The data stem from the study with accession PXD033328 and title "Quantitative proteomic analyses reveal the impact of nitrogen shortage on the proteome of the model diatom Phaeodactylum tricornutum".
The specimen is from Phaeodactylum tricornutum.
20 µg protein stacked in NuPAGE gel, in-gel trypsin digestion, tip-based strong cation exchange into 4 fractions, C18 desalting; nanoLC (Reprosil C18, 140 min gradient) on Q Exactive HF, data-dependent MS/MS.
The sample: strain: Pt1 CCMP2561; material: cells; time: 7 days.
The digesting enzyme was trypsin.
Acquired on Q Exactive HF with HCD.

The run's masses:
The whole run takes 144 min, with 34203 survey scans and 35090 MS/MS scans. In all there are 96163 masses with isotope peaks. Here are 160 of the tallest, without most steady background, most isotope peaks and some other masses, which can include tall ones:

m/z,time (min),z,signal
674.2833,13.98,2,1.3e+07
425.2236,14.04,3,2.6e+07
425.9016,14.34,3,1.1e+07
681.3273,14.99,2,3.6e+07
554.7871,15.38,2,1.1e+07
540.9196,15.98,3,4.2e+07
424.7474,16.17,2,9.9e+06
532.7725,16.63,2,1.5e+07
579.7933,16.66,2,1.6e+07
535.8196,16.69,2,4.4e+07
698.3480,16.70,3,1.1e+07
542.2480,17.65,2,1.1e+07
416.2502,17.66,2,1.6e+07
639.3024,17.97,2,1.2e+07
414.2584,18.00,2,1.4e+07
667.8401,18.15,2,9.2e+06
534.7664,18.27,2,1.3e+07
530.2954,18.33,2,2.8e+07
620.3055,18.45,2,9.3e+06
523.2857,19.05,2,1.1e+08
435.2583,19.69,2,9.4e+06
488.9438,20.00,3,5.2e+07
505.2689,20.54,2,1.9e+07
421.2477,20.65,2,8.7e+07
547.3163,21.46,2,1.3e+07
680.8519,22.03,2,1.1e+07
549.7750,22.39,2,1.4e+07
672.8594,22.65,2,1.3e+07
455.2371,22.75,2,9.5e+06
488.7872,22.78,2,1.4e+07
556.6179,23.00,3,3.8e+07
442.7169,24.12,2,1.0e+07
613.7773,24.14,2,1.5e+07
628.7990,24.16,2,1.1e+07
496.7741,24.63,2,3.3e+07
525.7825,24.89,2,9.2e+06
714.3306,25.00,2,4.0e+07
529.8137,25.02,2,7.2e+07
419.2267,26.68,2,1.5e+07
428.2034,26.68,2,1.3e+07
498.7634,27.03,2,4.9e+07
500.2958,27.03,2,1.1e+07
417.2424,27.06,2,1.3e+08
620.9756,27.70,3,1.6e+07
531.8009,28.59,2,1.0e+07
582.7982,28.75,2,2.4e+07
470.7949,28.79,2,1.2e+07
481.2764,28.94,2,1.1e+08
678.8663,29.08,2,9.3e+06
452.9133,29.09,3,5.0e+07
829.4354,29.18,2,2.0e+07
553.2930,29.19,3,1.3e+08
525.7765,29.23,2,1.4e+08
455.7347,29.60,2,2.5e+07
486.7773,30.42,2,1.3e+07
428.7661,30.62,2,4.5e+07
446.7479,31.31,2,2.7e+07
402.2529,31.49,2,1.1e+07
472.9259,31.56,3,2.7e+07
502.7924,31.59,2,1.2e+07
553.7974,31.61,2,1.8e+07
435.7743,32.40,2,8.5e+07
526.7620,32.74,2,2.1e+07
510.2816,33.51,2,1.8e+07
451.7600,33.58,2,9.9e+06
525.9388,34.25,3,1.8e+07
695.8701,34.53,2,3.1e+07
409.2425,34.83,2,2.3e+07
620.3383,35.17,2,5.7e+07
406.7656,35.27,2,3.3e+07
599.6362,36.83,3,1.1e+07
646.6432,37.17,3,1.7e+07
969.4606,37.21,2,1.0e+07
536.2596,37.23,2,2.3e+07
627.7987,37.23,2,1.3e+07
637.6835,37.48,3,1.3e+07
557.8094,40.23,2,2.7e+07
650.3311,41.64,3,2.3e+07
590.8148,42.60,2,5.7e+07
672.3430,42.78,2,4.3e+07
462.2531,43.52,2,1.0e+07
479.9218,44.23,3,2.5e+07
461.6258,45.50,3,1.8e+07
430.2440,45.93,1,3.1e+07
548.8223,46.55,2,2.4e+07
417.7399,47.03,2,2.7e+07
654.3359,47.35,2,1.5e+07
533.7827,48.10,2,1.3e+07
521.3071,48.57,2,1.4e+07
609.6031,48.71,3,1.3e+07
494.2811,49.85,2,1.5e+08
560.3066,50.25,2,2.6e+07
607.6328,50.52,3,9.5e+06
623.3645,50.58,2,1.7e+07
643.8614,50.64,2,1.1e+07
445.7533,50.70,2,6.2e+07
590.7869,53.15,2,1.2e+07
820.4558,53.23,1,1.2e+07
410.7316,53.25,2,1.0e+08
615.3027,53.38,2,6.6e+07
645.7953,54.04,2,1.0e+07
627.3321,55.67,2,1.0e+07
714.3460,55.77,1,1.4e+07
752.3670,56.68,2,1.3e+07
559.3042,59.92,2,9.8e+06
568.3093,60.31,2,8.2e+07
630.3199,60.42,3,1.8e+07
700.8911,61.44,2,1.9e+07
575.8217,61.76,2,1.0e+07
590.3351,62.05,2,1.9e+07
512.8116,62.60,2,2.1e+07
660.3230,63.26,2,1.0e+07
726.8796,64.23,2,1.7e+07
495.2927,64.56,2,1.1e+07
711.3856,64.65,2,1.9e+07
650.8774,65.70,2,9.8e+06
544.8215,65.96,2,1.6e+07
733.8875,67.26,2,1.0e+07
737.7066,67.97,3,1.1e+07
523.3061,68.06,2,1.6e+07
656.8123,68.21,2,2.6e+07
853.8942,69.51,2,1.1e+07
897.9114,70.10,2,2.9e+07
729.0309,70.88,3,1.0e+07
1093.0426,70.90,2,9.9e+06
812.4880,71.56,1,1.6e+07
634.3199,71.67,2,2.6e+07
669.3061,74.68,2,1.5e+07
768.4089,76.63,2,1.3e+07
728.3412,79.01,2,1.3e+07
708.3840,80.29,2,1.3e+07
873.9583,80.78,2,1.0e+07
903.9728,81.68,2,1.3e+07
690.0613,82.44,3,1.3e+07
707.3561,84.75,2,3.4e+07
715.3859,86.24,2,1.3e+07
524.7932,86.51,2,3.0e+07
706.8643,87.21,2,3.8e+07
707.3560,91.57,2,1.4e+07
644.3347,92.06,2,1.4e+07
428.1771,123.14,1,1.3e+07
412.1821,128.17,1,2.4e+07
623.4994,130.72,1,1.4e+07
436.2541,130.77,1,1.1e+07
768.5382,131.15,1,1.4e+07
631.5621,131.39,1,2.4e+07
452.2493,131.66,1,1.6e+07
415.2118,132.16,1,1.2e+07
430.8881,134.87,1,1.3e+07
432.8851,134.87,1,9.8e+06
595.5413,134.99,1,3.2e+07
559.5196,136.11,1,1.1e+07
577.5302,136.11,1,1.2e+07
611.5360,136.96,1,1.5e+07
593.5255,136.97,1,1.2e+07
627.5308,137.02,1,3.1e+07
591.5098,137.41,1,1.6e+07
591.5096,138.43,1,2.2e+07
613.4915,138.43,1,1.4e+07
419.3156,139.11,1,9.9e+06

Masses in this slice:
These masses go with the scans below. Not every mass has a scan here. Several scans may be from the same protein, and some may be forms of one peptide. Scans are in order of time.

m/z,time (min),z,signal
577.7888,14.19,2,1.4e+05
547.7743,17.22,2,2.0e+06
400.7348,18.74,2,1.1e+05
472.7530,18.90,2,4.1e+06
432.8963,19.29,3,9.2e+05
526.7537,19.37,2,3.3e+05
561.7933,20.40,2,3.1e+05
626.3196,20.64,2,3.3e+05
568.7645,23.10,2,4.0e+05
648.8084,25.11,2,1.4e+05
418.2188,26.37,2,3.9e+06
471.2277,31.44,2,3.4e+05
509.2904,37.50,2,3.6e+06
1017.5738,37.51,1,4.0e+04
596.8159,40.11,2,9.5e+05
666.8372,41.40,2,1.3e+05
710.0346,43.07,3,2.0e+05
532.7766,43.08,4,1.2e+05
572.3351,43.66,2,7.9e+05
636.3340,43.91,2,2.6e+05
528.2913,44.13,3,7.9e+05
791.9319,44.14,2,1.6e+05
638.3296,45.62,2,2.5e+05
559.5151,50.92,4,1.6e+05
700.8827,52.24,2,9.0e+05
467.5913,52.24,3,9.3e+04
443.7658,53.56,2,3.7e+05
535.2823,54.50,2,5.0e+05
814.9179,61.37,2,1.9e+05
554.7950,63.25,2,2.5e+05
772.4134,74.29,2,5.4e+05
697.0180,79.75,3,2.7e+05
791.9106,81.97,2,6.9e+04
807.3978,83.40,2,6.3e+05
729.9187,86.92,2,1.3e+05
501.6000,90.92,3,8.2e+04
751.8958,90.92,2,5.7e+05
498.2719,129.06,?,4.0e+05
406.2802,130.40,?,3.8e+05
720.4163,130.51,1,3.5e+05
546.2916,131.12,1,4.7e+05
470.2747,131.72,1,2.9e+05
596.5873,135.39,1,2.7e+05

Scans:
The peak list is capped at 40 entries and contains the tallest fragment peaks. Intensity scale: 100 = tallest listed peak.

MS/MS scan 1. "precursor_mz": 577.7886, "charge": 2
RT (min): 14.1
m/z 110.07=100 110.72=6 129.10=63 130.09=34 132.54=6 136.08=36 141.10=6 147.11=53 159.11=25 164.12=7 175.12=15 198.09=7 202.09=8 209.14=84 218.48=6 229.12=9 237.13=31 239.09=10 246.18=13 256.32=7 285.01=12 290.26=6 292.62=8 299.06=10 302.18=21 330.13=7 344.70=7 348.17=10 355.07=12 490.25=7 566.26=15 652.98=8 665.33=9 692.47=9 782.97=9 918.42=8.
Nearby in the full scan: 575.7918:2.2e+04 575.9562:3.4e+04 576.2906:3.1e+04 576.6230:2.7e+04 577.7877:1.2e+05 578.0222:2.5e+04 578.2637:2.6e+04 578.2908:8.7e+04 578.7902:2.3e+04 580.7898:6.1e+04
Proposed sequence: HVEEAVEDVK
Est. probability: 0.99
Peak identities: {"H immonium": 110.07, "y1-H2O+": 129.10, "y1-NH3+": 130.09, "y1+": 147.11, "a2+": 209.14, "int VE": 229.12, "b2+": 237.13, "y2+": 246.18, "int EEA": 330.13, "b3-H2O+": 348.17, "y4+": 490.25, "b5+": 566.26, "b6+": 665.33, "y8+": 918.42}

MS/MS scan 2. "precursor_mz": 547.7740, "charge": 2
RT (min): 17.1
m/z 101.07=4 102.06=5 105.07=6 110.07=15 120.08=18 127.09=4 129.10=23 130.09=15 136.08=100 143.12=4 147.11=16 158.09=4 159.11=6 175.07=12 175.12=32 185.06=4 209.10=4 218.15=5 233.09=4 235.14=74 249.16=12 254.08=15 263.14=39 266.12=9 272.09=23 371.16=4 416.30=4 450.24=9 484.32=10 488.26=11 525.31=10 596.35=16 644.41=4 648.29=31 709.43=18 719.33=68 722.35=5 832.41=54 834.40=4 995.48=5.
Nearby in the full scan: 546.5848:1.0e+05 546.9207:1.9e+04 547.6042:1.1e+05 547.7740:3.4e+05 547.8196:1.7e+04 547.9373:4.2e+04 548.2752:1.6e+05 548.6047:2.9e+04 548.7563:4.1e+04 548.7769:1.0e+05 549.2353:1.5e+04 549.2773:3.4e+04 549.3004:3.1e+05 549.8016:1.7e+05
Proposed sequence: VYIAC[Carbamidomethyl]NAGAR
Est. probability: 0.99
Peak identities: {"Y immonium": 136.08, "y1-NH3+": 158.09, "y1+": 175.12, "a2+": 235.14, "b2+": 263.14, "y5+": 488.26, "y6+": 648.29, "y7+": 719.33, "y8+": 832.41, "y9+": 995.48}

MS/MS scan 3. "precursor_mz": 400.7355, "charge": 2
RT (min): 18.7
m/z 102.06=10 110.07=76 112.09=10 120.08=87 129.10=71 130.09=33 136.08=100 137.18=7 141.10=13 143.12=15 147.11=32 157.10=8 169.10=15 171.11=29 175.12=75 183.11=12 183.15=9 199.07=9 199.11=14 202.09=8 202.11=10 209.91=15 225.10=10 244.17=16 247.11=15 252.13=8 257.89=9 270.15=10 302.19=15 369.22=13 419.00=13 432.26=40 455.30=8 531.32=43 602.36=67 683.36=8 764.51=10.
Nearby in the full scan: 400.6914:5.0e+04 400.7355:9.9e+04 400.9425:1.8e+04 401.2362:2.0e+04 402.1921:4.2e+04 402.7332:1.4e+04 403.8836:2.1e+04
Proposed sequence: TPAVGSLR
Est. probability: 0.98
Peak identities: {"R-NH3 immonium": 112.09, "a2+": 171.11, "y1+": 175.12, "b2+": 199.11, "b3-H2O+": 252.13, "b3+": 270.15, "b4+": 369.22, "y4+": 432.26, "y5+": 531.32, "y6+": 602.36}

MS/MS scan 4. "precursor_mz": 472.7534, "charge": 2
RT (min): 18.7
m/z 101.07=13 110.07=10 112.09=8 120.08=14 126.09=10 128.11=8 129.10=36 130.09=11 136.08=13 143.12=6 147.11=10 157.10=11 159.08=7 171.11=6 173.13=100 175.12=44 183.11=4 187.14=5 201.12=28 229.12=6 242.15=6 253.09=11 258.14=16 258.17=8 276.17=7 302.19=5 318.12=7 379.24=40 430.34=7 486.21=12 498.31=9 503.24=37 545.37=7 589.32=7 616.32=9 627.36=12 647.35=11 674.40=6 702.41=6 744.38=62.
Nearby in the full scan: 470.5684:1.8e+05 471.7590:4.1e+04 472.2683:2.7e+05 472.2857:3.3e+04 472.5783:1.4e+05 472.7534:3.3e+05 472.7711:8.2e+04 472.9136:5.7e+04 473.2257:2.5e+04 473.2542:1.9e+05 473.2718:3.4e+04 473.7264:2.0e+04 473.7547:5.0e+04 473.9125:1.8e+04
Proposed sequence: TVGALPAC[Carbamidomethyl]R
Est. probability: 0.99
Peak identities: {"R-NH3 immonium": 112.09, "int VG-CO": 129.10, "int VG": 157.10, "a2+": 173.13, "y1+": 175.12, "b2-H2O+": 183.11, "b2+": 201.12, "int GAL": 242.15, "b3+": 258.14, "y2-NH3+": 318.12, "y4-NH3+": 486.21, "y4+": 503.24, "y5+": 616.32, "y7+": 744.38}

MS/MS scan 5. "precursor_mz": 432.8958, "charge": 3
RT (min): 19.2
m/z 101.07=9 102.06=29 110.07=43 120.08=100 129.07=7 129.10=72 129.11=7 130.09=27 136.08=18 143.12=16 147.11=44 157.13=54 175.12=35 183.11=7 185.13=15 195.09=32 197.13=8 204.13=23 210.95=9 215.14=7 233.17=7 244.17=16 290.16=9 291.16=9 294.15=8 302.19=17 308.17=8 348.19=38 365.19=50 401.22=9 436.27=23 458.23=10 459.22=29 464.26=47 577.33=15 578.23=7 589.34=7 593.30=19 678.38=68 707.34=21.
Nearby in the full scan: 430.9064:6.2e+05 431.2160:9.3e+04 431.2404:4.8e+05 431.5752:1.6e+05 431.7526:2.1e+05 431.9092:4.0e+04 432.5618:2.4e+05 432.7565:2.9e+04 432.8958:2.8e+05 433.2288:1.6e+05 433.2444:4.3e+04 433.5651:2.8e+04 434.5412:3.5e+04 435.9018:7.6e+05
Proposed sequence: HGIGVENLQGSGK via the M+1 peak
Est. probability: 0.99
Peak identities: {"Q immonium": 101.07, "E immonium": 102.06, "H immonium": 110.07, "y1-H2O+": 129.10, "y1-NH3+": 130.09, "y1+": 147.11, "b2+": 195.09, "y2+": 204.13, "b3-H2O+": 290.16, "y3+": 291.16, "b3+": 308.17, "y4+": 348.19, "b4+": 365.19, "a5+": 436.27, "y5-H2O+": 458.23, "y5-NH3+": 459.22, "b5+": 464.26, "y6+": 589.34, "b6+": 593.30, "b7+": 707.34}

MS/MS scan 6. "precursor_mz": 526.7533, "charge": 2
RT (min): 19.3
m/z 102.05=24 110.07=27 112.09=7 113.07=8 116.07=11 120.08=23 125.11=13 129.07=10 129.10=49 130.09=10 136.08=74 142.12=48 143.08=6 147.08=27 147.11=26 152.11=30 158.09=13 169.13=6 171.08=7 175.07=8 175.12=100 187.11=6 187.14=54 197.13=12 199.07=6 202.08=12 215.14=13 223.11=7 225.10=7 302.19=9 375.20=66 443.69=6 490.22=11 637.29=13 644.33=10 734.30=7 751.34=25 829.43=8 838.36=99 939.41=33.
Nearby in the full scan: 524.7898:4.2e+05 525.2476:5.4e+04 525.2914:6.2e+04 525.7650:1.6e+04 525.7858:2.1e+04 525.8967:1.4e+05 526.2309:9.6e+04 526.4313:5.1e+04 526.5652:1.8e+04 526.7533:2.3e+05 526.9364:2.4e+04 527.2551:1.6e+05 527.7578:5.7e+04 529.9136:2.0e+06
Proposed sequence: LTSNFDAER
Est. probability: 0.99
Peak identities: {"E immonium": 102.05, "R-NH3 immonium": 112.09, "F immonium": 120.08, "y1-NH3+": 158.09, "y1+": 175.12, "a2+": 187.14, "b2-H2O+": 197.13, "int SN": 202.08, "b2+": 215.14, "y3+": 375.20, "y4+": 490.22, "y5+": 637.29, "y6-NH3+": 734.30, "y6+": 751.34, "y7+": 838.36, "y8+": 939.41}

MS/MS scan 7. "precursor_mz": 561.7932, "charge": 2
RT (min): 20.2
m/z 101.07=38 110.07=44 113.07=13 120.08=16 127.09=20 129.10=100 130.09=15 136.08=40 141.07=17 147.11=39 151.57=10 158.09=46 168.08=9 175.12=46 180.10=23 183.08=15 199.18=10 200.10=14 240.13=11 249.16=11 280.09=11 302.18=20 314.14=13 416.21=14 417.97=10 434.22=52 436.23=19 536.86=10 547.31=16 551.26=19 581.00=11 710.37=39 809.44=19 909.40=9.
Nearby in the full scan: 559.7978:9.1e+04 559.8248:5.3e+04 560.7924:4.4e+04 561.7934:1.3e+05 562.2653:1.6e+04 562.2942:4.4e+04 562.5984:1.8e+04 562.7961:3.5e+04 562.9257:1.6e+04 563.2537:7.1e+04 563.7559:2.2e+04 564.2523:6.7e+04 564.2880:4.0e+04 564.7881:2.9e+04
Proposed sequence: NAQVYIGTEK
Est. probability: 0.99
Peak identities: {"Q immonium": 101.07, "y1-H2O+": 129.10, "y1-NH3+": 130.09, "Y immonium": 136.08, "y1+": 147.11, "a2+": 158.09, "b2-H2O+": 168.08, "b3+": 314.14, "y4-H2O+": 416.21, "y4+": 434.22, "y5+": 547.31, "y6+": 710.37, "y7+": 809.44}

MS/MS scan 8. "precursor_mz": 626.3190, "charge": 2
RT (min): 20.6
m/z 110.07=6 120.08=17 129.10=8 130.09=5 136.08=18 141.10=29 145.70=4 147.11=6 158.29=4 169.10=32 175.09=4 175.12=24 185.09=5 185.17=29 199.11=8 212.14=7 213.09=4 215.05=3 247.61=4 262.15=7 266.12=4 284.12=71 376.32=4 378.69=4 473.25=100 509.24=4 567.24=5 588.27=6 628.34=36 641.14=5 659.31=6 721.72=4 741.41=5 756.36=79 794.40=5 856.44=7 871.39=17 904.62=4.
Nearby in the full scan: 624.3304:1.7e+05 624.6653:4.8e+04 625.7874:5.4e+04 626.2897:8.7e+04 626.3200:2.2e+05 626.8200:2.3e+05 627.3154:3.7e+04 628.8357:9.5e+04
Proposed sequence: VIPADPADPNSR
Est. probability: 0.99
Peak identities: {"int PA-CO": 141.10, "int PA": 169.10, "y1+": 175.12, "int DP-CO": 185.09, "a2+": 185.17, "int DP": 213.09, "y2+": 262.15, "int PAD": 284.12, "y7++": 378.69, "y4+": 473.25, "int PADPAD": 567.24, "y5+": 588.27, "y6+": 659.31, "y7+": 756.36, "y8+": 871.39}

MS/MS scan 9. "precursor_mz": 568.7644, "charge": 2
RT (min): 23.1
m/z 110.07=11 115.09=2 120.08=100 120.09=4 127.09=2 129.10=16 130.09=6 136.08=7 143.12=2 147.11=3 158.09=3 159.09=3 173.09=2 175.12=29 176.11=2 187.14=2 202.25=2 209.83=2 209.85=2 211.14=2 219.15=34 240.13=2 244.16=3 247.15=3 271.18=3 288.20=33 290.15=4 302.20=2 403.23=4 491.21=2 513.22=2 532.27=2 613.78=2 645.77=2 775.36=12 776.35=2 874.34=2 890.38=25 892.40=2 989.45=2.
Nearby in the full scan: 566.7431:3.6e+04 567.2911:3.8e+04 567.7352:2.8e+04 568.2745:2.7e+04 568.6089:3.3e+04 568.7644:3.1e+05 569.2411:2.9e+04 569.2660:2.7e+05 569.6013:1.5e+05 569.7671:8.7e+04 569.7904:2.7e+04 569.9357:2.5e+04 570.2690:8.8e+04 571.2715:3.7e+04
Proposed sequence: FVDNEEDLR
Est. probability: 0.99
Peak identities: {"F immonium": 120.08, "y1-NH3+": 158.09, "y1+": 175.12, "a2+": 219.15, "b2+": 247.15, "y2-NH3+": 271.18, "y2+": 288.20, "y3+": 403.23, "y4+": 532.27, "y6+": 775.36, "y7+": 890.38, "y8+": 989.45}

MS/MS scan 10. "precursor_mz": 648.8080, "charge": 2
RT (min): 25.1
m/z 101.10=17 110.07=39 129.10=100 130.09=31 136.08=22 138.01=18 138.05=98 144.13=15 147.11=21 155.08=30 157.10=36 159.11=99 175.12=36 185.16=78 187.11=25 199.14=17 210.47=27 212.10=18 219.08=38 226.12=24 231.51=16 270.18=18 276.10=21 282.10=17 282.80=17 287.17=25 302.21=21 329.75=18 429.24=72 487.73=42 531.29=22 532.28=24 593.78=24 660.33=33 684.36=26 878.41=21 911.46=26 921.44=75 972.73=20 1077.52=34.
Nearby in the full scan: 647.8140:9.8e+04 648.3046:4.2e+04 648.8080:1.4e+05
Proposed sequence: AM[Oxidation]GVNFETSPAR via the M+1 peak
Est. probability: 0.99
Peak identities: {"b2-CH4SO+": 155.08, "y1+": 175.12, "b3-CH4SO+": 212.10, "b2+": 219.08, "b3+": 276.10, "y5+": 531.29, "y5+ 13C": 532.28, "y6+": 660.33, "y8+": 921.44}

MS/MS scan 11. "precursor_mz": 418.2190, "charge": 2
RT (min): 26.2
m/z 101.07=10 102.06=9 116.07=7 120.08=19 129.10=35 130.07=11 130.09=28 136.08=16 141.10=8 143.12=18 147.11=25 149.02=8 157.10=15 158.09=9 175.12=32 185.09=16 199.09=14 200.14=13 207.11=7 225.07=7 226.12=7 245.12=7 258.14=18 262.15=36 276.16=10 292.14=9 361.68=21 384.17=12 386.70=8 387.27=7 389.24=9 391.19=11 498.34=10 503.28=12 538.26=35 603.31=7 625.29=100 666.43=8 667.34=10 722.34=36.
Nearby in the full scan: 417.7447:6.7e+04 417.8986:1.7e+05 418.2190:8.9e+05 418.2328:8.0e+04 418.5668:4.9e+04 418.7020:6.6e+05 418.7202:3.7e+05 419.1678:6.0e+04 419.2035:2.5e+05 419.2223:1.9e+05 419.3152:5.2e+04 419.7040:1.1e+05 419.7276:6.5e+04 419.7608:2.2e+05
Proposed sequence: IPSFESR
Est. probability: 0.99
Peak identities: {"E immonium": 102.06, "F immonium": 120.08, "int PS-CO": 157.10, "y1-NH3+": 158.09, "y1+": 175.12, "int PS": 185.09, "y2-NH3+": 245.12, "y2+": 262.15, "y6++": 361.68, "y3+": 391.19, "y4+": 538.26, "y5+": 625.29, "y6+": 722.34}

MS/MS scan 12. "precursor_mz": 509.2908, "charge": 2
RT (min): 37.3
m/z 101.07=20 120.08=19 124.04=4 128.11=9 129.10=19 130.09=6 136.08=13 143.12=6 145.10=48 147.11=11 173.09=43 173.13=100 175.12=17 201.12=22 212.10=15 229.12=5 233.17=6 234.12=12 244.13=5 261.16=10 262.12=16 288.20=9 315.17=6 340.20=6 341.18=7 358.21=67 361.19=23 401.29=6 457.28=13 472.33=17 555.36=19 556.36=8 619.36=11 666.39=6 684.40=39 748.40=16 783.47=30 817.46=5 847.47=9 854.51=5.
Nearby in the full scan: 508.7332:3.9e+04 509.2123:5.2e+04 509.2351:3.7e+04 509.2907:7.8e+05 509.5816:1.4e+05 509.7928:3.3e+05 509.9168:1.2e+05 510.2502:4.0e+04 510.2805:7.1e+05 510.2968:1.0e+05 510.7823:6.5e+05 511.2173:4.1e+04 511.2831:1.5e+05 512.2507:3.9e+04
Proposed sequence: TVNFVVPNK
Est. probability: 0.99
Peak identities: {"F immonium": 120.08, "y1-H2O+": 129.10, "y1-NH3+": 130.09, "y1+": 147.11, "a2+": 173.13, "b2+": 201.12, "y2-NH3+": 244.13, "y2+": 261.16, "b3+": 315.17, "y3-H2O+": 340.20, "y3-NH3+": 341.18, "y3+": 358.21, "int VNF": 361.19, "y4+": 457.28, "y7+": 817.46}

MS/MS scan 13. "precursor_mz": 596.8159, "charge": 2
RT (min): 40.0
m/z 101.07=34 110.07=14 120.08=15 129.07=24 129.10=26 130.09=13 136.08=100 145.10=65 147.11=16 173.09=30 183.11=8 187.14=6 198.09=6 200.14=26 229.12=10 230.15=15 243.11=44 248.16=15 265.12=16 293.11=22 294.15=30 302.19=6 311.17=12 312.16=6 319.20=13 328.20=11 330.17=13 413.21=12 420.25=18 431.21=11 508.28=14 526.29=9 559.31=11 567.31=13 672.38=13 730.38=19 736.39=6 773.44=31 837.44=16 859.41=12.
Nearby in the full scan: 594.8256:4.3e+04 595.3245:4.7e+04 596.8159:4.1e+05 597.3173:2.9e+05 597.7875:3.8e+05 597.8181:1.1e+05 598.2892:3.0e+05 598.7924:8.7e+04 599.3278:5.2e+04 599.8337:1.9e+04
Proposed sequence: GANITLDTIM[Oxidation]K
Est. probability: 0.99
Peak identities: {"a2+": 101.07, "b2+": 129.07, "y1-H2O+": 129.10, "y1-NH3+": 130.09, "y1+": 147.11, "y2-CH4SO+": 230.15, "b3+": 243.11, "y2+": 294.15, "y5++": 312.16, "int TLD": 330.17, "int TLDT": 431.21, "y4+": 508.28, "y10-H2O++": 559.31, "y6+": 736.39, "y7-CH4SO+": 773.44, "y7+": 837.44}
Probably co-isolated: TAYEYFTATK, 2+, precursor 597.79. Ions: b2+ 173.09, y2+ 248.16, y3+ 319.20, y4+ 420.25, y5+ 567.31, y6+ 730.38

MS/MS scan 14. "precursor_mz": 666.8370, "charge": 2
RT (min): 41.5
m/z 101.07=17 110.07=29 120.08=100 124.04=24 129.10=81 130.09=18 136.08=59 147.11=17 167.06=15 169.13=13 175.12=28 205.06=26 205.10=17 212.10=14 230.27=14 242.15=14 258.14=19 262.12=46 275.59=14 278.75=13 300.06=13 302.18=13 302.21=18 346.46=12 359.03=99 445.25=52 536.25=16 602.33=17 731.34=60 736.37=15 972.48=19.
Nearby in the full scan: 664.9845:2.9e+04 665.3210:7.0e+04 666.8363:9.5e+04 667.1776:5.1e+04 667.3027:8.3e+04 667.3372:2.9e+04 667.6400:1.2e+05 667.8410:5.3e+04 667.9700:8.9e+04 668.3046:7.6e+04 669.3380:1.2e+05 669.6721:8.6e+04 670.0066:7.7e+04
Proposed sequence: GFGVLQGNDGNVR
Est. probability: 0.99
Peak identities: {"Q immonium": 101.07, "F immonium": 120.08, "y1+": 175.12, "b2+": 205.10, "b3+": 262.12, "y4+": 445.25, "b6+": 602.33, "y7+": 731.34, "y9+": 972.48}

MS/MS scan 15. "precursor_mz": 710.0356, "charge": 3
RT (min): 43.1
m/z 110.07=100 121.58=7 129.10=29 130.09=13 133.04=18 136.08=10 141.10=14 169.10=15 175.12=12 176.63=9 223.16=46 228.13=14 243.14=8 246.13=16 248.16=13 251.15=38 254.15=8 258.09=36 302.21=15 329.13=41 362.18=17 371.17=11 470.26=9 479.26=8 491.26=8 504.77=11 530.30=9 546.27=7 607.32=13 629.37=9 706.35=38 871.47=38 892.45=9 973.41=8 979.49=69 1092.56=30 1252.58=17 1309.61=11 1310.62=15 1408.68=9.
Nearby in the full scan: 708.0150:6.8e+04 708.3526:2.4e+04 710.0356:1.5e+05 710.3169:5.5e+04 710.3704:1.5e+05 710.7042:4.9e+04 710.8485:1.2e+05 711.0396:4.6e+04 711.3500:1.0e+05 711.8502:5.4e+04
Proposed sequence: HLEVQIVGDEHGNAVALNGR
Est. probability: 0.99
Peak identities: {"H immonium": 110.07, "y1+": 175.12, "a2+": 223.16, "b2+": 251.15, "b3-H2O+": 362.18, "int LEVQ": 470.26, "b4+": 479.26, "y10++": 504.77, "y5+": 530.30, "b5+": 607.32, "y6+": 629.37, "y9+": 871.47, "y13+": 1309.61, "y13+ 13C": 1310.62, "y14+": 1408.68}

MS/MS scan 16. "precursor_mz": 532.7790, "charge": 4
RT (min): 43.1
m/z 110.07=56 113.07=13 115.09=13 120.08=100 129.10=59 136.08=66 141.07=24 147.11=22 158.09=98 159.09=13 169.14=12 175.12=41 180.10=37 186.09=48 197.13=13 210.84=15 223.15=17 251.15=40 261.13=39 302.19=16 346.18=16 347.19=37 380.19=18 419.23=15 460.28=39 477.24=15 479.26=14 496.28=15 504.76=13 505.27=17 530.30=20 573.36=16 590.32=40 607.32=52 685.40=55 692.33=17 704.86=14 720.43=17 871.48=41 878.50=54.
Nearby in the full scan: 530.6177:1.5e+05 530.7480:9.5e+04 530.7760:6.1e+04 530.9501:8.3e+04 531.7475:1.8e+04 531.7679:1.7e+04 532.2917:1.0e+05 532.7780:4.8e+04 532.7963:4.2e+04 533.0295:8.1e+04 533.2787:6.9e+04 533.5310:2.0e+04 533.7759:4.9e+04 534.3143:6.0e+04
The same neutral mass as scan 15, in a different charge state and at about the same time. Shared peaks include that scan's b2+, b4+, b5+, y1+, y5+ and y9+.
Proposed sequence: HLEVQIVGDEHGNAVALNGR
Est. probability: 0.99
Peak identities: {"H immonium": 110.07, "y1-NH3+": 158.09, "y1+": 175.12, "a2+": 223.15, "b2+": 251.15, "y3+": 346.18, "b3+": 380.19, "b4+": 479.26, "y5+": 530.30, "b5+": 607.32, "y14++": 704.86, "y9+": 871.48}

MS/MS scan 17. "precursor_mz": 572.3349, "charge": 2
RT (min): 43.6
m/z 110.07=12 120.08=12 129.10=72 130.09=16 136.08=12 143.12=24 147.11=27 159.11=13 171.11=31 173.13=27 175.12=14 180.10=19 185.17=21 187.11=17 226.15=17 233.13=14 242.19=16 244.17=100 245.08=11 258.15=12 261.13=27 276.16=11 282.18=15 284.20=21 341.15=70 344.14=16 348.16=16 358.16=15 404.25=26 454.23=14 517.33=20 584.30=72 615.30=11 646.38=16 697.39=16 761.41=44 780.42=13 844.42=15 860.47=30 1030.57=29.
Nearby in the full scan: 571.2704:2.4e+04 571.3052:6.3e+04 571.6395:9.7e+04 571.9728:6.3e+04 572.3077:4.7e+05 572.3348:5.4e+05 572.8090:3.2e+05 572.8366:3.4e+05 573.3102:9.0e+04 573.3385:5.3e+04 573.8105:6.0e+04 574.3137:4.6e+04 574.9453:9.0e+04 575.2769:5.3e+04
Proposed sequence: IGLVDELKEK
Est. probability: 0.99
Peak identities: {"y1-H2O+": 129.10, "y1-NH3+": 130.09, "a2+": 143.12, "y1+": 147.11, "b2+": 171.11, "y2-H2O+": 258.15, "y2+": 276.16, "b3+": 284.20, "int VDE": 344.14, "y3+": 404.25, "y4+": 517.33, "y5+": 646.38, "y6+": 761.41, "y7+": 860.47, "y9+": 1030.57}

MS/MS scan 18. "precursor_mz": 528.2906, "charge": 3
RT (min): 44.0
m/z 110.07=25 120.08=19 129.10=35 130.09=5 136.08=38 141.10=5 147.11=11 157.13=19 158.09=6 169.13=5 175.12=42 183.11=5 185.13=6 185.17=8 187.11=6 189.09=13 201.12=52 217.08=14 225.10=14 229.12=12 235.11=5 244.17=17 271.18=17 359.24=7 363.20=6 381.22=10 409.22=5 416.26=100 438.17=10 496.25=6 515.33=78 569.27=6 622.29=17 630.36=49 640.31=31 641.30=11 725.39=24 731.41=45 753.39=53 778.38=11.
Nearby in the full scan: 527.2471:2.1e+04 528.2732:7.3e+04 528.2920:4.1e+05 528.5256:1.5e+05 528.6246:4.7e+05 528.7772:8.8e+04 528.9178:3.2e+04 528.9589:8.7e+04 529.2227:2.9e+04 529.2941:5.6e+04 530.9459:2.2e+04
Proposed sequence: AISHSSGLVTDVGALR
Est. probability: 0.99
Peak identities: {"H immonium": 110.07, "a2+": 157.13, "y1-NH3+": 158.09, "y1+": 175.12, "int IS-H2O": 183.11, "b2+": 185.13, "int TD-CO": 189.09, "int IS": 201.12, "int TD": 217.08, "int SH": 225.10, "a3+": 244.17, "y2-NH3+": 271.18, "y3+": 359.24, "a4+": 381.22, "b4+": 409.22, "y4+": 416.26, "b5+": 496.25, "y5+": 515.33, "b7-H2O+": 622.29, "y6+": 630.36, "b7+": 640.31, "a8+": 725.39, "y7+": 731.41, "b8+": 753.39}

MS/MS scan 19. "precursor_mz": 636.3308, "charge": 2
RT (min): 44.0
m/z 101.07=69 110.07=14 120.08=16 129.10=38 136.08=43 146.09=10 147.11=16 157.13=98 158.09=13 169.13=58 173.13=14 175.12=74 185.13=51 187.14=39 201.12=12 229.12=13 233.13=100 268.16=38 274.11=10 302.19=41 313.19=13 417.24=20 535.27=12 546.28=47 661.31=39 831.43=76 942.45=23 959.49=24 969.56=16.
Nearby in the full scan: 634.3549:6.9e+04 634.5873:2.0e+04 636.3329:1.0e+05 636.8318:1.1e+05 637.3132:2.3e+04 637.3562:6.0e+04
Proposed sequence: ALQQGLDELER
Est. probability: 0.99
Peak identities: {"Q immonium": 101.07, "a2+": 157.13, "y1-NH3+": 158.09, "y1+": 175.12, "b2+": 185.13, "int LD-CO": 201.12, "int LD": 229.12, "b3+": 313.19, "y3+": 417.24, "y9-H2O++": 535.27, "y4+": 546.28, "y5+": 661.31, "y7+": 831.43, "y8-NH3+": 942.45, "y8+": 959.49}

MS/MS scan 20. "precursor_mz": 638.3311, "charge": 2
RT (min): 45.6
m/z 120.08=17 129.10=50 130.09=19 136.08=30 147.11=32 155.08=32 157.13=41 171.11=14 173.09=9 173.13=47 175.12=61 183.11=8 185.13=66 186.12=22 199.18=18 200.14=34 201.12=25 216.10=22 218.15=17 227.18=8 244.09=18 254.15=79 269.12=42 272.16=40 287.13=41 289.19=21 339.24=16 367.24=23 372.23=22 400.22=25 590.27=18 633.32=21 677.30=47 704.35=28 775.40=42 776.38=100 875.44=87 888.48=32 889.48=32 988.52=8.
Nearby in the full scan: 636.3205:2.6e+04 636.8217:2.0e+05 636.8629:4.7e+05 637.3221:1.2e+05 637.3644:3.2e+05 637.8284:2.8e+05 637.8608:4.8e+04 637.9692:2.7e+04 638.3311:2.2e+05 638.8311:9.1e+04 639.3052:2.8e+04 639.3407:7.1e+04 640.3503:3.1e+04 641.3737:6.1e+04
Proposed sequence: ATNIVVSGGWDR via the M+1 peak
Est. probability: 0.90
Peak identities: {"b2-H2O+": 155.08, "b2+": 173.09, "y1+": 175.12, "b3-H2O+": 269.12, "b3+": 287.13, "a4+": 372.23, "b4+": 400.22, "y5+": 590.27, "y6+": 677.30, "y7+": 776.38, "y8+": 875.44, "y9+": 988.52}
Probably co-isolated: LASILAATNEAAK, 2+, precursor 636.87. Ions: y1+ 147.11, b2+ 185.13, y2+ 218.15, b3+ 272.16, y3+ 289.19, y6+ 633.32, y7+ 704.35, y8+ 775.40, y9+ 888.48

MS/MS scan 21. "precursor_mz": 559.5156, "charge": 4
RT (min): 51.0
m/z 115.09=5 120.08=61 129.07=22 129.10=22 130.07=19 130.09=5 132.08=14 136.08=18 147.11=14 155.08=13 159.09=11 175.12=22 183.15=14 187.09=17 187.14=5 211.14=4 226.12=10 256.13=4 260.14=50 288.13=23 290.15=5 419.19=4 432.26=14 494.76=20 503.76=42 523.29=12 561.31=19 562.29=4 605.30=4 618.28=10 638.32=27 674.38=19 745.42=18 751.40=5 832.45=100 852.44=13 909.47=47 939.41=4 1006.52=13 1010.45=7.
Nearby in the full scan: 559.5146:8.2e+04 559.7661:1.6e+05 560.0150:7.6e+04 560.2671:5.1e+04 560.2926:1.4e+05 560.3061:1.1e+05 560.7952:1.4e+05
Proposed sequence: KEPSYFTFPQADNYKEDR
Est. probability: 0.90
Peak identities: {"F immonium": 120.08, "Y immonium": 136.08, "y1+": 175.12, "y2+": 290.15, "y3+": 419.19, "b5+": 605.30, "y10++": 618.28, "y7+": 939.41, "y8+": 1010.45}
Probably co-isolated: LPGTIDFAGTK, 2+, precursor 560.31. Ions: y1+ 147.11, b2+ 211.14, y5+ 523.29, y6+ 638.32, y7+ 751.40, y8+ 852.44, y9+ 909.47, y10+ 1006.52

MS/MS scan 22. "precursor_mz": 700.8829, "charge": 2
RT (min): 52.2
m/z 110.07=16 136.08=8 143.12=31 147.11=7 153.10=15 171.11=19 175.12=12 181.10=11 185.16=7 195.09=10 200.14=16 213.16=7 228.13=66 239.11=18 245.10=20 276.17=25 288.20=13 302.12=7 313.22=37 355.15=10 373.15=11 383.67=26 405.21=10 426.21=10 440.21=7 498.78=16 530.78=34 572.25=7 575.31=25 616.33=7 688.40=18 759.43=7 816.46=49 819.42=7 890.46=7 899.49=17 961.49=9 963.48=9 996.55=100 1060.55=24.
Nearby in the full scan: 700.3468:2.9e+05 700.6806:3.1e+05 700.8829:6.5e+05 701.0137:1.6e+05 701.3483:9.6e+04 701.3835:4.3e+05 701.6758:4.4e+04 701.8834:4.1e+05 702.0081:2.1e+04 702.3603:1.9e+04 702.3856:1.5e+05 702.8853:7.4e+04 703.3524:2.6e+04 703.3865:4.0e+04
Proposed sequence: LGGIPM[Oxidation]GAIAVETR
Est. probability: 0.99
Peak identities: {"a2+": 143.12, "b2-H2O+": 153.10, "b2+": 171.11, "y1+": 175.12, "a3+": 200.14, "b3+": 228.13, "int PM[Oxidation]": 245.10, "y2+": 276.17, "int PM[Oxidation]G": 302.12, "int PM[Oxidation]GA": 373.15, "y3+": 405.21, "y10-CH4SO++": 498.78, "y10++": 530.78, "y5+": 575.31, "y6+": 688.40, "y7+": 759.43, "y8+": 816.46, "y9-CH4SO+": 899.49, "y9+": 963.48, "b11+": 996.55, "y10+": 1060.55}

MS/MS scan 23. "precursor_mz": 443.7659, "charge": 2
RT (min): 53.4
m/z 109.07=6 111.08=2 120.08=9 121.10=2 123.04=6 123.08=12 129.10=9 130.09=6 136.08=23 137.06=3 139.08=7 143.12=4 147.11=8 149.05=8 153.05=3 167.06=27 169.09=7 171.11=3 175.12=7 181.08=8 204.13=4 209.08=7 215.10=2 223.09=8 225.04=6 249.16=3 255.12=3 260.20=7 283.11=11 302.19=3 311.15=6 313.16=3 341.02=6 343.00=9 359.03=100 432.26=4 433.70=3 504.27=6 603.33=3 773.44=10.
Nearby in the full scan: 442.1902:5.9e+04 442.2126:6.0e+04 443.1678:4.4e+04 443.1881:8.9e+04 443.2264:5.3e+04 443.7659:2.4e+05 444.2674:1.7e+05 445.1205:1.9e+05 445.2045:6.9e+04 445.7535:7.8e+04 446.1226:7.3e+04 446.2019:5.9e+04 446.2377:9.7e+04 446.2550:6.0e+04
Compared with scan 17, the neutral mass is about 257.14 Da lighter. Shared peaks include that scan's b2+ and y1+. Shifted by that mass: scan 17's y4+ to 260.20 (y2+ here), y6+ to 504.27 (y4+ here), y7+ to 603.33 (y5+ here), y9+ to 773.44 (y7+ here).
Proposed sequence: IGLVDELK
Est. probability: 0.90
Peak identities: {"y1-H2O+": 129.10, "y1-NH3+": 130.09, "a2+": 143.12, "y1+": 147.11, "b2+": 171.11, "y2+": 260.20, "y4+": 504.27, "y5+": 603.33, "y7+": 773.44}

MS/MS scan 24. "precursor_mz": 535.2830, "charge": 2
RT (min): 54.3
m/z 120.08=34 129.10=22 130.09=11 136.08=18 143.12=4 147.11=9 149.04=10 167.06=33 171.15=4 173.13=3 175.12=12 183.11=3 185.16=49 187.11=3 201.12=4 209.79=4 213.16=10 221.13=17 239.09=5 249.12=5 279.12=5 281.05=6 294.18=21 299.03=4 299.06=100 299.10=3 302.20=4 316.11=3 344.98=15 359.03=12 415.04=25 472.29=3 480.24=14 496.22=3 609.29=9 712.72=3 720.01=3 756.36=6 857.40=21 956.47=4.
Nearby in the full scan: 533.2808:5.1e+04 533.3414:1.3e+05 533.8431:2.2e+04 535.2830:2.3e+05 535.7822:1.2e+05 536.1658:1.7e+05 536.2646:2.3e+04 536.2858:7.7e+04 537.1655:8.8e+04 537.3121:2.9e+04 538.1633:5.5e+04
Proposed sequence: IVTFEGEFK
Est. probability: 0.99
Peak identities: {"F immonium": 120.08, "y1-H2O+": 129.10, "y1-NH3+": 130.09, "y1+": 147.11, "a2+": 185.16, "b2+": 213.16, "y2+": 294.18, "int EGE": 316.11, "y4+": 480.24, "y5+": 609.29, "y6+": 756.36, "y7+": 857.40, "y8+": 956.47}

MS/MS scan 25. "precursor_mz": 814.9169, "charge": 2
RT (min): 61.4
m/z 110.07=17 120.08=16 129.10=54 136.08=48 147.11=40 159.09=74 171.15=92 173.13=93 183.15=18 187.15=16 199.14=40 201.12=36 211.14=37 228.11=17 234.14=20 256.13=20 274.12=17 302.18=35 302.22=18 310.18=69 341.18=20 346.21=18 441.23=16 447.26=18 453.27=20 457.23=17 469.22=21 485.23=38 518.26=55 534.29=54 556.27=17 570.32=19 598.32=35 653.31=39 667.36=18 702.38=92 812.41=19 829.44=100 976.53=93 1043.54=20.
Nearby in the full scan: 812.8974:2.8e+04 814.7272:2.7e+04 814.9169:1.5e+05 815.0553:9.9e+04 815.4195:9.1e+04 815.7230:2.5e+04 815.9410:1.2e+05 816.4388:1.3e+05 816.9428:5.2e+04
Proposed sequence: GGSWVVVDPTINQEK
Est. probability: 0.90
Peak identities: {"y1-H2O+": 129.10, "y1+": 147.11, "W immonium": 159.09, "b5-H2O+": 469.22, "int INQE": 485.23, "y4+": 518.26, "b7-H2O+": 667.36, "y7-NH3+": 812.41, "y7+": 829.44, "y9+": 1043.54}

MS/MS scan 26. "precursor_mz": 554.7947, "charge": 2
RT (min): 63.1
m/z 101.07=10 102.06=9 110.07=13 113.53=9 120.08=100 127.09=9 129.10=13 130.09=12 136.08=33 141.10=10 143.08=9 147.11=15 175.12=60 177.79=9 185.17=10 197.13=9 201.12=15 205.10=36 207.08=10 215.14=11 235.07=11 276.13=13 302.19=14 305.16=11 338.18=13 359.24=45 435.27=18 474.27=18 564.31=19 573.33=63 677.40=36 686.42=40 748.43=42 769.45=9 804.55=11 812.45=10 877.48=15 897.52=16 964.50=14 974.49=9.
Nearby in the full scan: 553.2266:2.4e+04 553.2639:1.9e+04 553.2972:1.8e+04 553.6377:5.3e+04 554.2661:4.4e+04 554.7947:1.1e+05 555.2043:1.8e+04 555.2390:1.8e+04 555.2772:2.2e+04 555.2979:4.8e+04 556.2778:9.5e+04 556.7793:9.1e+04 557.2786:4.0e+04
Proposed sequence: FGAM[Oxidation]IVDALR
Est. probability: 0.99
Peak identities: {"F immonium": 120.08, "y1+": 175.12, "b2+": 205.10, "b3+": 276.13, "y3+": 359.24, "y4+": 474.27, "y5+": 573.33, "y6+": 686.42, "y9-CH4SO+": 897.52}

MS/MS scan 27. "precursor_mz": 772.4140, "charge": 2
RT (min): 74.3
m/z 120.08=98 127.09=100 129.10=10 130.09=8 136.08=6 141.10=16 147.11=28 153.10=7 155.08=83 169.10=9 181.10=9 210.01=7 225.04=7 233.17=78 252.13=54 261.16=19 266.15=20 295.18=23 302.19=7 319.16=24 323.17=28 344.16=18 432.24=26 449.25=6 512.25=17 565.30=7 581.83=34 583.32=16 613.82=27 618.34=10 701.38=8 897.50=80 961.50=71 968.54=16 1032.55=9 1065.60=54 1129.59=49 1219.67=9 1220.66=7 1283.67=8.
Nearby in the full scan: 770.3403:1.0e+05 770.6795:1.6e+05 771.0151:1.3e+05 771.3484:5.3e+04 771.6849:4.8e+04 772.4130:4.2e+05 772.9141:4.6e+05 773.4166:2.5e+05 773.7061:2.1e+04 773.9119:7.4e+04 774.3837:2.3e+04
Proposed sequence: FIGPPAPVM[Oxidation]SVLGDK
Est. probability: 0.99
Peak identities: {"F immonium": 120.08, "int GP-CO": 127.09, "y1-H2O+": 129.10, "y1-NH3+": 130.09, "int PA-CO": 141.10, "y1+": 147.11, "int GP": 155.08, "int PA": 169.10, "a2+": 233.17, "int GPP": 252.13, "b2+": 261.16, "int PPA": 266.15, "y3+": 319.16, "int GPPA": 323.17, "int PVM[Oxidation]": 344.16, "y4+": 432.24, "int PAPVM[Oxidation]": 512.25, "y11++": 565.30, "y12-CH4SO++": 581.83, "b6+": 583.32, "y12++": 613.82, "y6+": 618.34, "y7-CH4SO+": 701.38, "y9-CH4SO+": 897.50, "y9+": 961.50, "y10-CH4SO+": 968.54, "y10+": 1032.55, "y11-CH4SO+": 1065.60, "y11+": 1129.59, "y13-CH4SO+": 1219.67, "y13+": 1283.67}

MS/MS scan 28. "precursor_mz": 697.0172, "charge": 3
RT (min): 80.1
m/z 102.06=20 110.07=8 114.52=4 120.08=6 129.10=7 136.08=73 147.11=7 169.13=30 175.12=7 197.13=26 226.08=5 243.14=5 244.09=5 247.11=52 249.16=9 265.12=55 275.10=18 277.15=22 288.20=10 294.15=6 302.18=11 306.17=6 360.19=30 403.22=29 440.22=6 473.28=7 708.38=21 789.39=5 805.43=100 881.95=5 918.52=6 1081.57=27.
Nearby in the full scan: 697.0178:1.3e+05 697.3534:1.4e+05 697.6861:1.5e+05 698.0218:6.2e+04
Proposed sequence: EYENPVYIYLPPHGELR
Est. probability: 0.90
Peak identities: {"a1+": 102.06, "H immonium": 110.07, "Y immonium": 136.08, "int PV-CO": 169.13, "y1+": 175.12, "int PV": 197.13, "int EN-H2O": 226.08, "int EN": 244.09, "int YI-CO": 249.16, "a2+": 265.12, "b2-H2O+": 275.10, "int YI": 277.15, "y2+": 288.20, "y5++": 306.17, "int PVY": 360.19, "y7++": 403.22, "int YIY": 440.22, "int PVYI": 473.28, "y6+": 708.38, "y7+": 805.43, "y8+": 918.52, "y9+": 1081.57}

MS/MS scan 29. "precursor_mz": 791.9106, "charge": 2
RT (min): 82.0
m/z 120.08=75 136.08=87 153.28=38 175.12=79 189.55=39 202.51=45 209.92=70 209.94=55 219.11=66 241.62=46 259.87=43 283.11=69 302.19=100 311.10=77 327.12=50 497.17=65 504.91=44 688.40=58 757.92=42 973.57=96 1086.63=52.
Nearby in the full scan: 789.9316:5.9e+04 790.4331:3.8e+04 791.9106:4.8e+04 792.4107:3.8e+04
Proposed sequence: M[Oxidation]YGEITLAADTIIR
Est. probability: 0.90
Peak identities: {"Y immonium": 136.08, "y1+": 175.12, "a2+": 283.11, "b2+": 311.10, "b4+": 497.17, "y6+": 688.40, "y9+": 973.57, "y10+": 1086.63}

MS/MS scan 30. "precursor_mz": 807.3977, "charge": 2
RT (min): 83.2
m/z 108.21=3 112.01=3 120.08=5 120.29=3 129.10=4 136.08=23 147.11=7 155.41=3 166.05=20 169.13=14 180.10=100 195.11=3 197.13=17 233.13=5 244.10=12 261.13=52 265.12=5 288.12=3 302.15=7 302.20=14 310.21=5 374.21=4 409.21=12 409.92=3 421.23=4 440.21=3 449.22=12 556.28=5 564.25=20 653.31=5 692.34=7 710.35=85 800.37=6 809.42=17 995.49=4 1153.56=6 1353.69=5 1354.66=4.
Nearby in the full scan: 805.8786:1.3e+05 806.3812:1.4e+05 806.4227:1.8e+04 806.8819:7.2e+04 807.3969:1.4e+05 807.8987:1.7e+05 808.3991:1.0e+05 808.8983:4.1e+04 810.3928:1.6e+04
Proposed sequence: LM[Oxidation]LSGTADVPGFFDK
Est. probability: 0.99
Peak identities: {"F immonium": 120.08, "y1-H2O+": 129.10, "y1+": 147.11, "b2-CH4SO+": 197.13, "a2+": 233.13, "b2+": 261.13, "int TAD": 288.12, "int PGF": 302.15, "b3-CH4SO+": 310.21, "b3+": 374.21, "y3+": 409.21, "int PGFF": 449.22, "y4+": 556.28, "int PGFFD": 564.25, "y6-H2O+": 692.34, "y6+": 710.35, "y7+": 809.42, "y9+": 995.49, "y11+": 1153.56, "y13+": 1353.69}

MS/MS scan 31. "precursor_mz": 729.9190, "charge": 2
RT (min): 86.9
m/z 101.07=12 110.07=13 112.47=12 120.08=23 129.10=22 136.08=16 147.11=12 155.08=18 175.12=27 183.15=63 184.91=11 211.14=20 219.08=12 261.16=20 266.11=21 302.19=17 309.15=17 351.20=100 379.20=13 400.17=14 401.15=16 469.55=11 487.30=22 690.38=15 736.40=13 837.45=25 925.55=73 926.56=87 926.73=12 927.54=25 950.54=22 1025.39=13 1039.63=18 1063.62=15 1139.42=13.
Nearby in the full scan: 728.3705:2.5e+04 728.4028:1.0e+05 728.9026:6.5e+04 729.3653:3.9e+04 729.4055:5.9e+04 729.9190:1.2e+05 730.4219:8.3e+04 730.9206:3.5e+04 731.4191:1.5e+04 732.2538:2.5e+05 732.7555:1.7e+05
Proposed sequence: QGPIILTGFSALNK
Est. probability: 0.99
Peak identities: {"a1+": 101.07, "F immonium": 120.08, "y1-H2O+": 129.10, "y1+": 147.11, "y2+": 261.16, "b3-NH3+": 266.11, "b4-NH3+": 379.20, "y7+": 736.40, "y8+": 837.45, "b9+": 927.54, "y9+": 950.54, "y10+": 1063.62}

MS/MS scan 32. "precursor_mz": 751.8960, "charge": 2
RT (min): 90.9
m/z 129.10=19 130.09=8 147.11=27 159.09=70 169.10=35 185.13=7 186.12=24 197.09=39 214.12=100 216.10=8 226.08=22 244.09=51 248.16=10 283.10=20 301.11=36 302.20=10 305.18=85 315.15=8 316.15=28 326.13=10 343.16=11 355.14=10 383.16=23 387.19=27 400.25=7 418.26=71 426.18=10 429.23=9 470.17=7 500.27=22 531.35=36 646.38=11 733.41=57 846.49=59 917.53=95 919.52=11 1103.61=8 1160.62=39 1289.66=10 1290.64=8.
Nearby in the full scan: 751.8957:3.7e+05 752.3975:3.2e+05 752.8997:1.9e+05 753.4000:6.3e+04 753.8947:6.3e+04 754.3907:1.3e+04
Proposed sequence: VNEGWALSDIIGTK
Est. probability: 0.99
Peak identities: {"y1-H2O+": 129.10, "y1-NH3+": 130.09, "y1+": 147.11, "W immonium": 159.09, "int AL": 185.13, "a2+": 186.12, "b2-NH3+": 197.09, "b2+": 214.12, "y2+": 248.16, "int NEG-H2O": 283.10, "int NEG": 301.11, "y3+": 305.18, "int GWA": 315.15, "int LSD": 316.15, "b3-NH3+": 326.13, "b3+": 343.16, "b4-NH3+": 383.16, "int ALSD": 387.19, "y4-H2O+": 400.25, "y4+": 418.26, "int LSDI": 429.23, "y5+": 531.35, "y6+": 646.38, "y7+": 733.41, "y8+": 846.49, "y9+": 917.53, "y10+": 1103.61, "y11+": 1160.62}

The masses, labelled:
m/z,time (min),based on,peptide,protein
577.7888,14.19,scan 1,HVEEAVEDVK,ACC1
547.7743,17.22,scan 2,VYIAC[Carbamidomethyl]NAGAR,ACC1
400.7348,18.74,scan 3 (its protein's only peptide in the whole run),TPAVGSLR,Mechanosensitive ion channel MscS domain-containing protein (B7FTN4) (rests on one peptide)
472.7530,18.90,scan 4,TVGALPAC[Carbamidomethyl]R,ACC1
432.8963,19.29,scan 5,HGIGVENLQGSGK via the M+1 peak,ACC1
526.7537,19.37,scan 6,LTSNFDAER,ACC1
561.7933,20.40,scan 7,NAQVYIGTEK,ACC1
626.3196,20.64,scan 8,VIPADPADPNSR,ACC1
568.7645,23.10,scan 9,FVDNEEDLR,ACC1
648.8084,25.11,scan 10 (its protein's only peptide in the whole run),AM[Oxidation]GVNFETSPAR via the M+1 peak,Mechanosensitive ion channel MscS domain-containing protein (B7FTN4) (rests on one peptide)
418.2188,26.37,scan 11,IPSFESR,ACC1
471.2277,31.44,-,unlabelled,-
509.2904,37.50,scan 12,TVNFVVPNK,ACC1
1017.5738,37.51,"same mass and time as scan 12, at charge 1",TVNFVVPNK,ACC1
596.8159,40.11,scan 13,GANITLDTIM[Oxidation]K,PK2
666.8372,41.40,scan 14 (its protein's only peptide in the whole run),GFGVLQGNDGNVR,HECT-type E3 ubiquitin transferase (B7G4C4) (rests on one peptide)
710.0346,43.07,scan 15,HLEVQIVGDEHGNAVALNGR,ACC1
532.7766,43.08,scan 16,HLEVQIVGDEHGNAVALNGR,ACC1
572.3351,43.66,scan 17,IGLVDELKEK,ACC1
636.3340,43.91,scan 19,ALQQGLDELER,ACC1
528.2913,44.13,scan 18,AISHSSGLVTDVGALR,ACC1
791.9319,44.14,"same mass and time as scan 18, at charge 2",AISHSSGLVTDVGALR,ACC1
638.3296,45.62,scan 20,ATNIVVSGGWDR via the M+1 peak,Uncharacterized protein (B7FNW4)
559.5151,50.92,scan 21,KEPSYFTFPQADNYKEDR,ACC1
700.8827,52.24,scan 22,LGGIPM[Oxidation]GAIAVETR,ACC1
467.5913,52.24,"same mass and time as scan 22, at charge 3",LGGIPM[Oxidation]GAIAVETR,ACC1
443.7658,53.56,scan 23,IGLVDELK,ACC1
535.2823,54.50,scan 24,IVTFEGEFK,ACC1
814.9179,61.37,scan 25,GGSWVVVDPTINQEK,ACC1
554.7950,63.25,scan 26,FGAM[Oxidation]IVDALR,ACC1
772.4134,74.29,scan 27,FIGPPAPVM[Oxidation]SVLGDK,ACC1
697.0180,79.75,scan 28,EYENPVYIYLPPHGELR,ACC1
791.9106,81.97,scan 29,M[Oxidation]YGEITLAADTIIR,ACC1
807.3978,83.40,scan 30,LM[Oxidation]LSGTADVPGFFDK,ACC1
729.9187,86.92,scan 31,QGPIILTGFSALNK,ACC1
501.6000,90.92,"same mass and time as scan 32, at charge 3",VNEGWALSDIIGTK,ACC1
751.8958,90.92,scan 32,VNEGWALSDIIGTK,ACC1
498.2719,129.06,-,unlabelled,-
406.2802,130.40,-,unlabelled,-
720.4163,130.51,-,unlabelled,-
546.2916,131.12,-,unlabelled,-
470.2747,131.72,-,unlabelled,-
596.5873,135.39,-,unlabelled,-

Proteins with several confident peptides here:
- Scans 1, 2, 4, 5, 6, 7, 8, 9, 11, 12, 15, 16, 17, 18, 19, 21, 22, 23, 24, 25, 26, 27, 28, 29, 30, 31 and 32: 26 peptides of Acetyl-coa carboxylase (ACC1, B7G7S4). These scans cover residues 201-215, 298-306, 332-351, 619-628, 806-814, 951-964, 968-974, 1141-1149, 1151-1168, 1186-1194, 1201-1210, 1227-1253, 1517-1536, 1574-1600, 1641-1654, 1703-1711, 1734-1748, 1769-1782, 1787-1798 and 1854-1895 of its 2092 residues.
- Scans 3 and 10: 2 peptides of Mechanosensitive ion channel MscS domain-containing protein (PHATRDRAFT_44310, B7FTN4). These scans cover residues 81-88 and 892-903 of its 974 residues.